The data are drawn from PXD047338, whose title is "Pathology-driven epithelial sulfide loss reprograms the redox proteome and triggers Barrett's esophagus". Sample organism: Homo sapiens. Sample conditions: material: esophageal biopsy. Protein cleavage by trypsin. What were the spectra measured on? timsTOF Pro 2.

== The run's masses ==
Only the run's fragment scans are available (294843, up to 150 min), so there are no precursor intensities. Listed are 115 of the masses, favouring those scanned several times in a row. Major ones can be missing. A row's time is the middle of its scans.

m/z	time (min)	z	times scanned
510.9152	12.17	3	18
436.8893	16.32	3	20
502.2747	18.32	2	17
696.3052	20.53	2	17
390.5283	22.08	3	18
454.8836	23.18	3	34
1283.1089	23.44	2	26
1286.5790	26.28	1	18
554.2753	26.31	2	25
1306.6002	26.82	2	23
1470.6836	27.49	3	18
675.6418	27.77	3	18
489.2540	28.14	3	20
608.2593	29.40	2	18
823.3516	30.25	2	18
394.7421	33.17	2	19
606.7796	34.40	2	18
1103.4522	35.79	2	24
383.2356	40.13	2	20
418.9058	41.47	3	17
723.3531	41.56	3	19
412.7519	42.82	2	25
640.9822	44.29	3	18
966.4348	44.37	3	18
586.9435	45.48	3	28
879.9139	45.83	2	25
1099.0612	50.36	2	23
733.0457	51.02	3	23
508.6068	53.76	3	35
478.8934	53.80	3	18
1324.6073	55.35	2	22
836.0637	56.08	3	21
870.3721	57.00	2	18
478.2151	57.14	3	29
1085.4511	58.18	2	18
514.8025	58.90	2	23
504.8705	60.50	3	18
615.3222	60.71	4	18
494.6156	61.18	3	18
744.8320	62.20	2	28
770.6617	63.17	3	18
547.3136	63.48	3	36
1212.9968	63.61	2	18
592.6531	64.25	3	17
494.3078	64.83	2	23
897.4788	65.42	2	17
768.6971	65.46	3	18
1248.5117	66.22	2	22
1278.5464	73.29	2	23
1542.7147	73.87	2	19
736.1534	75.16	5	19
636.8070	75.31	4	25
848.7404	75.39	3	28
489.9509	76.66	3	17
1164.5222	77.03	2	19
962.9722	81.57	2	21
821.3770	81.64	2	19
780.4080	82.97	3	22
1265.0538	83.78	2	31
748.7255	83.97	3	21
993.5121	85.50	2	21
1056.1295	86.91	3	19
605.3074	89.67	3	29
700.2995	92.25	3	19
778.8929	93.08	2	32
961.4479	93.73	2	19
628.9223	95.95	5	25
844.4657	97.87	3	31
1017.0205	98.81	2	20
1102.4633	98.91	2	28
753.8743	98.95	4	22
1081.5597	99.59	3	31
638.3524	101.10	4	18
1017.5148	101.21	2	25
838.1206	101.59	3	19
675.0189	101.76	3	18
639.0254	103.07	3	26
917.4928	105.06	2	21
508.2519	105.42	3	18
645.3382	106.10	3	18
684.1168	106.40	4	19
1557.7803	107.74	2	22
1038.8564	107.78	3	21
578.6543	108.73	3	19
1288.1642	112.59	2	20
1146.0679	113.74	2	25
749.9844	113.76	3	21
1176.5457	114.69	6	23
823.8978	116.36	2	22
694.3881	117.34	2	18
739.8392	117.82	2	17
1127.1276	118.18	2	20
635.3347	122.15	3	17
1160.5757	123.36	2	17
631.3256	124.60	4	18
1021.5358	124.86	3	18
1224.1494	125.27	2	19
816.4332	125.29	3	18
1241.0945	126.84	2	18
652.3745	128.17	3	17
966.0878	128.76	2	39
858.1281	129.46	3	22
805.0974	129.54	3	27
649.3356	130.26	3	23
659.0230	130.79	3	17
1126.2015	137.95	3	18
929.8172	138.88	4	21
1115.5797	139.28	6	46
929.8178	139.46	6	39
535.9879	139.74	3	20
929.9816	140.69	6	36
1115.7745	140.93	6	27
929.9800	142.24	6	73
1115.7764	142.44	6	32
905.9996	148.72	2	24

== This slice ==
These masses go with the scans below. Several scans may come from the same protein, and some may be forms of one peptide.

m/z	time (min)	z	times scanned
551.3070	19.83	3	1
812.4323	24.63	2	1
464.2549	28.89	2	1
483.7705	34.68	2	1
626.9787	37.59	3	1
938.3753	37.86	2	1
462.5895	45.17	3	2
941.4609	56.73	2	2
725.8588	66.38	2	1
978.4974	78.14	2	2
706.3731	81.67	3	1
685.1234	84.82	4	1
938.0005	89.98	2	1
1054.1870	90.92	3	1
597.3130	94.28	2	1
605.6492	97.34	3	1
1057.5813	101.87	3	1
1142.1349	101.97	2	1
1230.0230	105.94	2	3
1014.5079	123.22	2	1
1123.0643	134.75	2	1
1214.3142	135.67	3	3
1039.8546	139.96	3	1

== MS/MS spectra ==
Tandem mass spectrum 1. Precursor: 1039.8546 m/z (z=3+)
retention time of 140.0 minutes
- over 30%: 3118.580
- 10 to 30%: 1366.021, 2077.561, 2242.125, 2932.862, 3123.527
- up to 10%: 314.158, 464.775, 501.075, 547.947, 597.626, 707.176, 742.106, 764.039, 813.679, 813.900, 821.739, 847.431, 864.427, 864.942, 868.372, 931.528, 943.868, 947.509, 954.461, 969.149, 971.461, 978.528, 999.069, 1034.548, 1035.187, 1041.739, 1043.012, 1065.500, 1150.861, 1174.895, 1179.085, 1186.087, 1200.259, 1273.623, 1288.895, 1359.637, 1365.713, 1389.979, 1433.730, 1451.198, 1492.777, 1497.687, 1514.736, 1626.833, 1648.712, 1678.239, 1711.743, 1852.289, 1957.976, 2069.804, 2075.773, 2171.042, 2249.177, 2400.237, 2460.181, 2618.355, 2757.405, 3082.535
Ions assigned: {"947.509": "y9", "1034.548": "y10 +S", "813.900": "b14++", "864.427": "b15++ +T", "2171.042": "b19", "1186.087": "b21++ +SI", "314.158": "a3"}
Peptide call: GHFEEEKQQLSSLITDLQSSISNLSQAK
Confidence: 60%

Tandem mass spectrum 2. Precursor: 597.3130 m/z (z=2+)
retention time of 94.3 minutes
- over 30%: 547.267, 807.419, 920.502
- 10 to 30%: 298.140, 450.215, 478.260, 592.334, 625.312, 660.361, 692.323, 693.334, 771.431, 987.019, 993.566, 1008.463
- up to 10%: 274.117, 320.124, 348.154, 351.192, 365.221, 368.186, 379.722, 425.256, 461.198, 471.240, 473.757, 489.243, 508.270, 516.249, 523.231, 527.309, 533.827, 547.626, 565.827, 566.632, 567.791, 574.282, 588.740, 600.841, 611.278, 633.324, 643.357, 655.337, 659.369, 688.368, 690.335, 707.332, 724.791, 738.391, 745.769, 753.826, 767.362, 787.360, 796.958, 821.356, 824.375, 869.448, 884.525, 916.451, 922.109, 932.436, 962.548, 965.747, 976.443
Ions assigned: {"450.215": "y4", "547.267": "y5 +P", "807.419": "y7 +FL", "920.502": "y8 +L", "274.117": "b2 +SW"}
Peptide call: SWLFLPSESK
Confidence: 99%

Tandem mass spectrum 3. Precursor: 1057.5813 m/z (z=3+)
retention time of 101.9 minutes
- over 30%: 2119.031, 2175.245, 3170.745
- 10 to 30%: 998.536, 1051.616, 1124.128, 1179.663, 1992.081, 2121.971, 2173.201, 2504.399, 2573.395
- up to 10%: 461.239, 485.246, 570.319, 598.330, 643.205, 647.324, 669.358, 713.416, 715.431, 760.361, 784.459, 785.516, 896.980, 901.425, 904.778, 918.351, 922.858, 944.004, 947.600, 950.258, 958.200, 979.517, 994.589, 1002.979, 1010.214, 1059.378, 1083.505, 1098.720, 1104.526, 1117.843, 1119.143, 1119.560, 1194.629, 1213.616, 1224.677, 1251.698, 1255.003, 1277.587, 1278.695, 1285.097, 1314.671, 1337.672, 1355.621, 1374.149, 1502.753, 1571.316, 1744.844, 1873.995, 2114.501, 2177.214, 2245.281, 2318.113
Ions assigned: {"713.416": "y7", "784.459": "y8 +A", "994.589": "y10 +PI", "1051.616": "y11 +G", "1179.663": "y12 +Q", "2245.281": "y22", "1251.698": "y25++ +GSL", "2573.395": "y26 +A", "598.330": "b6", "669.358": "b7 +A", "1992.081": "b20", "1278.695": "y26-NH3++", "979.517": "b11-H2O", "3170.745": "precursor"}
Peptide call: EAVQGIAGSLAPPLTKEETVQGPIAPATSLPK
Confidence: 90%

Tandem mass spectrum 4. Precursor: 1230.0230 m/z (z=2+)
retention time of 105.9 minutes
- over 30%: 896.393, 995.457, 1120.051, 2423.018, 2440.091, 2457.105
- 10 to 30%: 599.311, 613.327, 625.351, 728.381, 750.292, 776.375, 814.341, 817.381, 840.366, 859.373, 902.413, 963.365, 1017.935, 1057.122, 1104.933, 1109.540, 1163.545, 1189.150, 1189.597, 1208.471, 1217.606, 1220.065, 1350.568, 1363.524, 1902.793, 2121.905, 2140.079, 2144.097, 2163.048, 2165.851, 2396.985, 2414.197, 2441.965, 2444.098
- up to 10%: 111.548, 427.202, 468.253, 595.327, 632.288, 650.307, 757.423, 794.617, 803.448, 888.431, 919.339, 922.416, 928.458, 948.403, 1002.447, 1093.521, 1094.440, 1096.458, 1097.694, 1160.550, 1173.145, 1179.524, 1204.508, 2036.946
Ions assigned: {"896.393": "y8", "995.457": "y9 +V", "1094.440": "b8", "1208.471": "b9 +N", "1350.568": "b11 +AA", "2121.905": "b18", "1902.793": "b16-H2O"}
Peptide call: VYINYYDM(+31.99)NAANVGWNNSTFA
Confidence: 35%

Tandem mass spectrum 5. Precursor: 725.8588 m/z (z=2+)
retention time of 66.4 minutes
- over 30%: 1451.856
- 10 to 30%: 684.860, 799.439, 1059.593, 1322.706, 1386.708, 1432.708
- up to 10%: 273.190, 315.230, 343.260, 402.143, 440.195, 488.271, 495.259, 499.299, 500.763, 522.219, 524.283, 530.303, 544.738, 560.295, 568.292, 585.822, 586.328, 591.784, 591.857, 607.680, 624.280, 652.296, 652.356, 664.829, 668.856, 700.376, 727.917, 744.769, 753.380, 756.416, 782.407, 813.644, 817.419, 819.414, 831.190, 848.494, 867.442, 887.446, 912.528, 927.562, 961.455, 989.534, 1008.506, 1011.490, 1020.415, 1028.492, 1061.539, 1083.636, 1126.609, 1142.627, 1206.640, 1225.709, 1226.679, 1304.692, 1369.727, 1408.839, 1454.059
Ions assigned: {"586.328": "y5", "700.376": "y6 +N", "799.439": "y7 +V", "912.528": "y8 +I", "1059.593": "y9 +F", "530.303": "y9++", "1206.640": "y10 +M(+15.99)", "652.356": "y11++ +P", "652.296": "b5", "782.407": "y7-NH3"}
Peptide call: M(+15.99)PM(+15.99)FIVNTNVPR
Confidence: 99%

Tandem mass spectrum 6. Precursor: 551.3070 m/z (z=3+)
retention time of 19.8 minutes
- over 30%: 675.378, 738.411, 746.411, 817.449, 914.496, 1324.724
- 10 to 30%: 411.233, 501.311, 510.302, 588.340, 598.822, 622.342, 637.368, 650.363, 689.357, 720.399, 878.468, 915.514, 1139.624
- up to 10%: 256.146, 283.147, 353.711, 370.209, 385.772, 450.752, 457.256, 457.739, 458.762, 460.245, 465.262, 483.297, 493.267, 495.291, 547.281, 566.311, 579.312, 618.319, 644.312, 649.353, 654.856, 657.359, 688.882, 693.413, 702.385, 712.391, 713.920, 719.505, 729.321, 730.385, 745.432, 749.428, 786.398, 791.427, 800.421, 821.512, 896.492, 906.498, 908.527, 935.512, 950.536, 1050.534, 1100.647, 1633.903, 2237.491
Ions assigned: {"501.311": "y4", "588.340": "y5 +S", "675.378": "y6 +S", "746.411": "y7 +A", "817.449": "y8 +A", "914.496": "y9 +P", "493.267": "y10++ +A", "1139.624": "y12 +PG", "598.822": "y13++ +G", "1324.724": "y14 +K", "712.391": "y15++ +V", "738.411": "b8", "906.498": "b10 +PA", "483.297": "y4-H2O", "657.359": "y6-H2O", "800.421": "y8-NH3", "896.492": "y9-H2O", "495.291": "b5-H2O", "649.353": "b7-H2O", "720.399": "b8-H2O"}
Peptide call: EVVKGPGAPAASSPTRK
Confidence: 99%

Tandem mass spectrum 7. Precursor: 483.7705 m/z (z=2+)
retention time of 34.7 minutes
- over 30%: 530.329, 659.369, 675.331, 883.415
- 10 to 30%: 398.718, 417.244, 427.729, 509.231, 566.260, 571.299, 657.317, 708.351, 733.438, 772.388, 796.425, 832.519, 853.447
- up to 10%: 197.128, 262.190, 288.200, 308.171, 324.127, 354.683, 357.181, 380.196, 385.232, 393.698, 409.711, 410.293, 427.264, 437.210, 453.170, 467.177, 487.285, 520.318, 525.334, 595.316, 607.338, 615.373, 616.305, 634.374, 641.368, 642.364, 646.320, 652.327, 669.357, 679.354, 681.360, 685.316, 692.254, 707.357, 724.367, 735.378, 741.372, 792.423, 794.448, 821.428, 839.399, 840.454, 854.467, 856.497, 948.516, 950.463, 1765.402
Ions assigned: {"288.200": "y2 +LR", "417.244": "y3 +E", "530.329": "y4 +L", "659.369": "y5 +E", "796.425": "y6 +H", "398.718": "y6++", "853.447": "y7 +G", "308.171": "b3 +LGH", "437.210": "b4 +E", "792.423": "b7 +LEL", "641.368": "y5-H2O", "324.127": "GHE internal", "509.231": "HELE internal"}
Peptide call: LGHELELR
Confidence: 99%

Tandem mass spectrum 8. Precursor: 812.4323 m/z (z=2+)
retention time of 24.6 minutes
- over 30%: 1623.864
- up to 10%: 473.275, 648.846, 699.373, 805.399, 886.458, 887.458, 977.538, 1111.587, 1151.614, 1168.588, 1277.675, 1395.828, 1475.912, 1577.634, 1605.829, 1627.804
Ions assigned: {"473.275": "y4", "886.458": "y9", "1111.587": "y12 +PGA", "1168.588": "y13 +G", "648.846": "y14++ +K", "977.538": "b11", "1151.614": "b13 +SS", "1623.864": "precursor"}
Peptide call: EVVKGPGAPAASSPTQK
Confidence: 90%

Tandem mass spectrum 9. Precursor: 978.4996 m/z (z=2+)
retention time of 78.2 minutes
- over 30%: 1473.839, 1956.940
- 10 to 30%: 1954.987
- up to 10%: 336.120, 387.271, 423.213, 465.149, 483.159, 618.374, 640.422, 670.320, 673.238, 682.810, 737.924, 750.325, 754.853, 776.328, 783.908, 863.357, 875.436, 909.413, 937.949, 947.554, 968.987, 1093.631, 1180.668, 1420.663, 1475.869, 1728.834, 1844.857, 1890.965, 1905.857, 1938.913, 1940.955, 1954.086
Ions assigned: {"387.271": "y3 +VLR", "640.422": "y6 +GPV", "1093.631": "y11", "1180.668": "y12 +S", "1473.839": "y15 +PPV", "336.120": "b3 +AM(+31.99)T", "483.159": "b4 +M(+15.99)", "776.328": "b7 +PPV", "863.357": "b8 +S", "465.149": "b4-H2O"}
Peptide call: AM(+31.99)TM(+15.99)PPVSPVGAEGPVVLR
Confidence: 40%

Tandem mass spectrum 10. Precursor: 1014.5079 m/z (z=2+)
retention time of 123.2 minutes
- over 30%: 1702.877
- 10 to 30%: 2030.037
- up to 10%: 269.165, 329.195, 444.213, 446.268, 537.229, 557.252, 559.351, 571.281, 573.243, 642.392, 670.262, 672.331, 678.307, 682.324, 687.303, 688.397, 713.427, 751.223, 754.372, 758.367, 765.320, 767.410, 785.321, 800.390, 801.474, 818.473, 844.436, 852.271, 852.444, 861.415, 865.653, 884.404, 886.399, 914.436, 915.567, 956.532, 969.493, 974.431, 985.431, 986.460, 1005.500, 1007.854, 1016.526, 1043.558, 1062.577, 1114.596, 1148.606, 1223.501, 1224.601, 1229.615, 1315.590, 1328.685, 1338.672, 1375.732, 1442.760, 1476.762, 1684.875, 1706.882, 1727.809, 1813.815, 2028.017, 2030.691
Ions assigned: {"446.268": "y4", "642.392": "y6 +PV", "713.427": "y7 +A", "956.532": "y9 +GW", "1043.558": "y10 +S", "1114.596": "y11 +A", "1229.615": "y12 +D", "1328.685": "y13 +V", "914.436": "b8", "1315.590": "b12", "682.324": "b6-H2O", "1005.500": "precursor-H2O++", "2028.017": "precursor"}
Peptide call: EVWGDIVDASGWAPVASIR
Confidence: 90%

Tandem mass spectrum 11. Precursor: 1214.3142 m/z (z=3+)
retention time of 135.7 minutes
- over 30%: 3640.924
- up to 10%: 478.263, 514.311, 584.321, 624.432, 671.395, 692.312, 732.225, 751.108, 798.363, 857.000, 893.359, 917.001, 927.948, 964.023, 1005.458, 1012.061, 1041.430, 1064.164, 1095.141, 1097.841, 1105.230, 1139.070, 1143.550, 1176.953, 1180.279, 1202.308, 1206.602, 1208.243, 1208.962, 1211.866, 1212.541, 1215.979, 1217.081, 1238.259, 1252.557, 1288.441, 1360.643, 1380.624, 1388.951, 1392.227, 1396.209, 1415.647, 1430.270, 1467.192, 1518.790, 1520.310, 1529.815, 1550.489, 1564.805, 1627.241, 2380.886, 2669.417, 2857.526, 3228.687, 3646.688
Ions assigned: {"964.023": "y17++", "2669.417": "y24", "2857.526": "y26 +TS", "1564.805": "y29++ +ASL", "1529.815": "b15", "1520.310": "y28-H2O++"}
Peptide call: LTAQVASLTSELTTLNATIQQQDQELAGLKQQAK
Confidence: 60%

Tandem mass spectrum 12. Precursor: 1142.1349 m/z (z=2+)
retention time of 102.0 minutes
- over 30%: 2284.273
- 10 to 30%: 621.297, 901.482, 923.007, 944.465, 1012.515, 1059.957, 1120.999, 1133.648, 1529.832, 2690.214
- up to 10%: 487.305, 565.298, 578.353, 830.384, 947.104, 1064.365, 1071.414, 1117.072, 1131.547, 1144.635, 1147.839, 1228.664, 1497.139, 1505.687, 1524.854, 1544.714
Ions assigned: {"487.305": "y4", "1524.854": "y15", "1228.664": "b12"}
Peptide call: TKVIESTQGLGNDLAGVLALQR
Confidence: 60%

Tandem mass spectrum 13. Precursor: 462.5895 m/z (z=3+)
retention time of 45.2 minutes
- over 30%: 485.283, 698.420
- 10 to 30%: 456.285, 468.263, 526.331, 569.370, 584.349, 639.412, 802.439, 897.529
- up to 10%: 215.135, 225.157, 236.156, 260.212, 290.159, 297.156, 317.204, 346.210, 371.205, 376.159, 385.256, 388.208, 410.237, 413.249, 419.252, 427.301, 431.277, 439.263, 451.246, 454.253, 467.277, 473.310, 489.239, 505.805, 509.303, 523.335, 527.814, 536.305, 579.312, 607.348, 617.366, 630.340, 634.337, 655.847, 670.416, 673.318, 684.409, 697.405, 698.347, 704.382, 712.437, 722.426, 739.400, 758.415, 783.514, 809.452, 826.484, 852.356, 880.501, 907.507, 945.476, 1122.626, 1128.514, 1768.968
Ions assigned: {"485.283": "y5", "584.349": "y6 +V", "712.437": "y7 +K", "826.484": "y8 +N", "897.529": "y9 +A", "505.805": "y10++ +L", "376.159": "b3 +DM(+15.99)L", "489.239": "b4 +L", "451.246": "b8++", "371.205": "y4-NH3", "468.263": "y5-NH3", "809.452": "y8-NH3", "880.501": "y9-NH3", "413.249": "ANKV internal", "439.263": "NKVP internal"}
Peptide call: DM(+15.99)LLANKVPAAAR
Confidence: 99%

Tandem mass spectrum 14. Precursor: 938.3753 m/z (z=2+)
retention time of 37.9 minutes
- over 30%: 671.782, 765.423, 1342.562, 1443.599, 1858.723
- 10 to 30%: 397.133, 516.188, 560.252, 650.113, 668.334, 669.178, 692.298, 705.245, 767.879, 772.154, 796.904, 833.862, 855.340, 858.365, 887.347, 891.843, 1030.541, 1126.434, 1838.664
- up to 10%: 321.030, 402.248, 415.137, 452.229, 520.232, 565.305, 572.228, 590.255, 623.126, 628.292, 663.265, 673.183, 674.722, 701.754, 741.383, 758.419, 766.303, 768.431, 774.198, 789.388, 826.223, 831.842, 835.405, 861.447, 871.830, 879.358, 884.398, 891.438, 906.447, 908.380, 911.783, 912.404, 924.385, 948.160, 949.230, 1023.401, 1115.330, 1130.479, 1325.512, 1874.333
Ions assigned: {"520.232": "y4", "855.340": "y7 +M(+31.99)TA", "1130.479": "y9 +QF", "1342.562": "y11 +PD", "671.782": "y11++", "1443.599": "y12 +T", "1325.512": "y11-NH3", "663.265": "y11-NH3++", "516.188": "b5-H2O"}
Peptide call: ESSETPDQFM(+31.99)TADETR
Confidence: 40%

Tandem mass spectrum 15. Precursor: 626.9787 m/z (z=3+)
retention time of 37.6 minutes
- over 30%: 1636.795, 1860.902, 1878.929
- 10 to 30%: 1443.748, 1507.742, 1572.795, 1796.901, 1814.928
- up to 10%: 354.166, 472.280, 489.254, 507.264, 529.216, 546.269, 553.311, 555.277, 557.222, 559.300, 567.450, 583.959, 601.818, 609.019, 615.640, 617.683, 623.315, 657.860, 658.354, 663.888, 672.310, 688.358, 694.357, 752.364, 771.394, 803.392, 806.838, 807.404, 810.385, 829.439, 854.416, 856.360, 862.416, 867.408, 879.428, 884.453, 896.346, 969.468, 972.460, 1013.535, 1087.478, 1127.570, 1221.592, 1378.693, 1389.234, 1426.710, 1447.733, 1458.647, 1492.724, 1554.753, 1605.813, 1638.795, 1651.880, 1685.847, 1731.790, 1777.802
Ions assigned: {"623.315": "y5", "752.364": "y6 +E", "555.277": "y9++ +DKN", "1378.693": "y11 +LR", "1507.742": "y12 +E", "1636.795": "y13 +E", "1013.535": "b8", "507.264": "b8++", "1127.570": "b9 +N", "688.358": "y6-CH4SO", "546.269": "y9-H2O++", "1443.748": "y12-CH4SO", "1572.795": "y13-CH4SO", "810.385": "y13-NH3++", "354.166": "b3-H2O", "867.408": "b7-H2O", "1878.929": "precursor"}
Peptide call: ELEELRDKNESLTM(+15.99)R
Confidence: 99%

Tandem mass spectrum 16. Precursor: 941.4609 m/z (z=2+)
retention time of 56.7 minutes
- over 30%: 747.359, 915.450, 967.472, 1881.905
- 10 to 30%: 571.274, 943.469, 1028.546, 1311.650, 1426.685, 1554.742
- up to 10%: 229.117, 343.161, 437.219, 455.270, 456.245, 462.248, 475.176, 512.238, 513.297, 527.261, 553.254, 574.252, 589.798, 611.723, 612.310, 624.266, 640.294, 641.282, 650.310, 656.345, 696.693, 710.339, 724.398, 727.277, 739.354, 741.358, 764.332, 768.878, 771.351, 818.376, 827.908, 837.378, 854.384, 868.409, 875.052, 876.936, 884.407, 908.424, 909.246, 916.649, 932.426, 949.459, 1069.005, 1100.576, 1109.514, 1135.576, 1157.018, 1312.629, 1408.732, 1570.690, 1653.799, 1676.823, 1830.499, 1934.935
Ions assigned: {"650.310": "y6", "747.359": "y7 +P", "915.450": "y9 +PA", "1028.546": "y10 +L", "1311.650": "y13 +PDA", "1426.685": "y14 +D", "1554.742": "y15 +Q", "1653.799": "y16 +V", "876.936": "y17++ +V", "229.117": "b2 +EV", "456.245": "b4 +VQ", "571.274": "b5 +D", "854.384": "b8 +PDA", "967.472": "b9 +L", "1135.576": "b11 +PA", "768.878": "y15-H2O++", "553.254": "b5-H2O", "837.378": "b8-NH3", "949.459": "b9-H2O", "1881.905": "precursor", "343.161": "VQD internal"}
Peptide call: EVVQDPDALPAPSSSVDR
Confidence: 99%

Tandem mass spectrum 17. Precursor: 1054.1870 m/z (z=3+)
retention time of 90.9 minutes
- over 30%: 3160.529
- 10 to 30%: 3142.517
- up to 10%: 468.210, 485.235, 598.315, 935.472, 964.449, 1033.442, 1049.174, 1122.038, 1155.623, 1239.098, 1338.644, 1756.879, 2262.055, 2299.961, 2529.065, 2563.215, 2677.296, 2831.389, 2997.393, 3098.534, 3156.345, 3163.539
Ions assigned: {"1155.623": "y12", "1756.879": "y17", "935.472": "y18++ +L", "2563.215": "y24", "1338.644": "y25++ +L", "485.235": "b5", "598.315": "b6 +L", "468.210": "b5-NH3", "1122.038": "b21-H2O++", "2997.393": "b29-NH3", "3160.529": "precursor"}
Peptide call: QAEGVLSSQEYVLSHTEM(+15.99)PGTLQAADAAIK
Confidence: 60%

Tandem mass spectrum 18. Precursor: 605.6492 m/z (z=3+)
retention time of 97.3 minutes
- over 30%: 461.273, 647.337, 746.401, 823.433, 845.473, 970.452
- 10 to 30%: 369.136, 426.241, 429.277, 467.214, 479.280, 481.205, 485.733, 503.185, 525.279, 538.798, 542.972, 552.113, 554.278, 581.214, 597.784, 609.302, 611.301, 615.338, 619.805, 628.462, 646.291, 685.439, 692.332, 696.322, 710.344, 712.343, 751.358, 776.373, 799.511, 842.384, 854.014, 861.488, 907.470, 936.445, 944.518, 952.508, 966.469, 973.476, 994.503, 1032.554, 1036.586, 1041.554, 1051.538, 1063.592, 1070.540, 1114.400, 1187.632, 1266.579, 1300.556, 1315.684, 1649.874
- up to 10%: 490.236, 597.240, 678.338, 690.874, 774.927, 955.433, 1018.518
Ions assigned: {"461.273": "y5", "647.337": "y7 +GE", "746.401": "y8 +V", "845.473": "y9 +V", "609.302": "b5", "710.344": "b6 +T", "823.433": "b7 +L", "970.452": "b8 +M(+15.99)", "485.733": "b8++", "692.332": "b6-H2O", "1051.538": "b9-H2O", "712.343": "b13-H2O++", "481.205": "GFEF internal"}
Peptide call: KGFEFTLM(+15.99)VVGESGLGK
Confidence: 90%

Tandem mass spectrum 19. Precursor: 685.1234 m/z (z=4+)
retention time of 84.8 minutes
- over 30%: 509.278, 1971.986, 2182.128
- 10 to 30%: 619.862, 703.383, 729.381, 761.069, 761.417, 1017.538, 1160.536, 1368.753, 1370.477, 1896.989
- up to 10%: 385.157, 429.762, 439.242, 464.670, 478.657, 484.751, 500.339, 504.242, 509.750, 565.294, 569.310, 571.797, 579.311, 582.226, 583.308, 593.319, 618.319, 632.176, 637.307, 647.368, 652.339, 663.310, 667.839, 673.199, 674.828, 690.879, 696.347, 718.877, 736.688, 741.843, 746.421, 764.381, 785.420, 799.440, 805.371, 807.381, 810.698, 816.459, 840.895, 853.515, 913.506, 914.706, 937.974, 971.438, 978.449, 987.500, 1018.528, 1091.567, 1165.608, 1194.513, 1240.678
Ions assigned: {"764.381": "y8", "1017.538": "y11 +PGV", "937.974": "y19++", "1971.986": "y20 +P", "2182.128": "y22 +PL", "1091.567": "y22++", "761.069": "y23+++ +V"}
Peptide call: TELLVPLPGPREPSPHPGVGLTSGSSR
Confidence: 60%

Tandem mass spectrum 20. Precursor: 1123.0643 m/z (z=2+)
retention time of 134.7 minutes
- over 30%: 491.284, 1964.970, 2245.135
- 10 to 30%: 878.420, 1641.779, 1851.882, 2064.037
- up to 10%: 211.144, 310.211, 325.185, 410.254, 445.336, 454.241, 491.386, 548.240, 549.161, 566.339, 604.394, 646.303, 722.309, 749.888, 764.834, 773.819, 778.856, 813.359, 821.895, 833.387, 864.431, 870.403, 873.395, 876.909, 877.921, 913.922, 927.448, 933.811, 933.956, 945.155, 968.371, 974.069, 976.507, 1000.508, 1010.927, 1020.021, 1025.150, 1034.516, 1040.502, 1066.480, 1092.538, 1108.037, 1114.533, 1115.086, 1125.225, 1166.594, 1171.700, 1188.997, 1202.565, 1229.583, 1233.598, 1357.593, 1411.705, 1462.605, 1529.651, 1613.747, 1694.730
Ions assigned: -
Peptide call: unassigned

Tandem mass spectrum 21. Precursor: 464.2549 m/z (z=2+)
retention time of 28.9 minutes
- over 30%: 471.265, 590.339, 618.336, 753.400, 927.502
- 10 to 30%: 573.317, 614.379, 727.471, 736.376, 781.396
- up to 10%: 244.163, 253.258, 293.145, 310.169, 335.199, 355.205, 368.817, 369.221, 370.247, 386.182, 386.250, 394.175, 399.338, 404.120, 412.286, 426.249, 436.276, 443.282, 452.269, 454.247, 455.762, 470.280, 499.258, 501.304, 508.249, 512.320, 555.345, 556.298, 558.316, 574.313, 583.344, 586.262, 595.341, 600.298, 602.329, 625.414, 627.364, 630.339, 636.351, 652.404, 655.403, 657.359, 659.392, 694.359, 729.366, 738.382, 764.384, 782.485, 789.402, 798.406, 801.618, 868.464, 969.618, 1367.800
Ions assigned: {"471.265": "b5", "618.336": "b6 +F", "781.396": "b7 +Y", "293.145": "y2-NH3", "753.400": "y7-H2O", "454.247": "b5-NH3", "764.384": "b7-NH3", "590.339": "a6", "927.502": "precursor"}
Peptide call: RGSLGFYK
Confidence: 75%

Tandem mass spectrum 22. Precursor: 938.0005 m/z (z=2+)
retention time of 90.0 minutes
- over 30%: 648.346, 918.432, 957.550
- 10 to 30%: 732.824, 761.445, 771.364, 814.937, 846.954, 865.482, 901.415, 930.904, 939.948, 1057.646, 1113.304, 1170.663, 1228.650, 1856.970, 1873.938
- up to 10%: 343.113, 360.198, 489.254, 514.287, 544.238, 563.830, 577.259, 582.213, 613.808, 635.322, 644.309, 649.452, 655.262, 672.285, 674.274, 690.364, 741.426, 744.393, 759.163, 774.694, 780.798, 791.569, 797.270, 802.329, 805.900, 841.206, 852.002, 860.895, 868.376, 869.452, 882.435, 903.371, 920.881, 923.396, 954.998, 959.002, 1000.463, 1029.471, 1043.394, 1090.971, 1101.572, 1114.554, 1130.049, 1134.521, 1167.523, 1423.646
Ions assigned: {"648.346": "y5", "957.550": "y8 +PVL", "1170.663": "y10 +NV", "918.432": "b8", "1114.554": "b10 +PV", "802.329": "b7-NH3", "901.415": "b8-NH3"}
Peptide call: FVQNSENVPVLPFTQR
Confidence: 90%

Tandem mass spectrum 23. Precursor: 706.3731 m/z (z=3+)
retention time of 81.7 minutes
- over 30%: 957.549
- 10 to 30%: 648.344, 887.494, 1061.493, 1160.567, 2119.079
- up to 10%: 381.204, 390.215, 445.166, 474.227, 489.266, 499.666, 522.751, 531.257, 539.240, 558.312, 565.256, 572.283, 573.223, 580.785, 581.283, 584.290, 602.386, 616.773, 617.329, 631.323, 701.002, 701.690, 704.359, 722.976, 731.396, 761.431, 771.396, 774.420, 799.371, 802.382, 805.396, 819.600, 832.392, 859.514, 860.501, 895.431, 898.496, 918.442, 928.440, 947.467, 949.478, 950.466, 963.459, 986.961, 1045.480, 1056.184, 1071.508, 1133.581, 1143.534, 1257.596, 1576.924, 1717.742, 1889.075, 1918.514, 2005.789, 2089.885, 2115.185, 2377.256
Against scan 22, this peptide measures about 242.11 Da heavier. Shared peaks include scan 22's y5 and y8. Moved by the same mass: that scan's b8 to 1160.567 (b10 here).
Ions assigned: {"648.344": "y5", "761.431": "y6 +L", "860.501": "y7 +V", "957.549": "y8 +P", "390.215": "b3 +NKF", "617.329": "b5 +VQ", "731.396": "b6 +N", "947.467": "b8 +SE", "474.227": "b8++", "1061.493": "b9 +N", "531.257": "b9++", "1160.567": "b10 +V", "580.785": "b10++", "631.323": "y5-NH3", "522.751": "b9-NH3++", "1143.534": "b10-NH3", "572.283": "b10-NH3++", "445.166": "NSEN internal"}
Peptide call: NKFVQNSENVPVLPFTQR
Confidence: 99%

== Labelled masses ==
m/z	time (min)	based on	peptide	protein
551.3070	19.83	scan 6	EVVKGPGAPAASSPTRK	CRYBG2
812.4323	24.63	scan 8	EVVKGPGAPAASSPTQK	CRYBG2
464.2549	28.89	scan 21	RGSLGFYK (uncertain)	SPTBN2, if the peptide is right
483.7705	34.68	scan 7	LGHELELR	SPTBN2
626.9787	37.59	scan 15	ELEELRDKNESLTM(+15.99)R	NUMA1
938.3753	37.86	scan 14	ESSETPDQFM(+31.99)TADETR (only a guess)	CD44, if the peptide is right
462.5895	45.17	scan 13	DM(+15.99)LLANKVPAAAR	RPLP0 (or a close relative)
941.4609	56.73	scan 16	EVVQDPDALPAPSSSVDR	CRYBG2
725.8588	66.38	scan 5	M(+15.99)PM(+15.99)FIVNTNVPR	MIF
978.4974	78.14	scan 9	AM(+31.99)TM(+15.99)PPVSPVGAEGPVVLR (only a guess)	SPTBN2, if the peptide is right
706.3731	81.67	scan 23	NKFVQNSENVPVLPFTQR	CRYBG2
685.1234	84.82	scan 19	TELLVPLPGPREPSPHPGVGLTSGSSR (uncertain)	CRYBG2, if the peptide is right
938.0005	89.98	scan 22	FVQNSENVPVLPFTQR	CRYBG2
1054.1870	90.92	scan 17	QAEGVLSSQEYVLSHTEM(+15.99)PGTLQAADAAIK (uncertain)	SPTBN2, if the peptide is right
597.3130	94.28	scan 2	SWLFLPSESK	CD44
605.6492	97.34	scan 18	KGFEFTLM(+15.99)VVGESGLGK	SEPTIN2
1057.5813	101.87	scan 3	EAVQGIAGSLAPPLTKEETVQGPIAPATSLPK	CRYBG2
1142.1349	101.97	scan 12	TKVIESTQGLGNDLAGVLALQR (uncertain)	SPTBN2, if the peptide is right
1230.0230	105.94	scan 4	VYINYYDM(+31.99)NAANVGWNNSTFA (only a guess)	MIF, if the peptide is right
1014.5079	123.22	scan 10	EVWGDIVDASGWAPVASIR	CRYBG2
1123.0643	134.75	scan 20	unknown	-
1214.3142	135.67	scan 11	LTAQVASLTSELTTLNATIQQQDQELAGLKQQAK (uncertain)	NUMA1, if the peptide is right
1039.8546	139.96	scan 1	GHFEEEKQQLSSLITDLQSSISNLSQAK (uncertain)	NUMA1, if the peptide is right

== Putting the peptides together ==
- Scans 3, 6, 8, 10, 16, 22 and 23: 7 peptides of Beta/gamma crystallin domain-containing protein 2 (CRYBG2, Q8N1P7). These scans cover residues 444-478, 496-512, 646-677, 697-714 and 1002-1020 of its 1661 residues. Scan 19 may belong here too.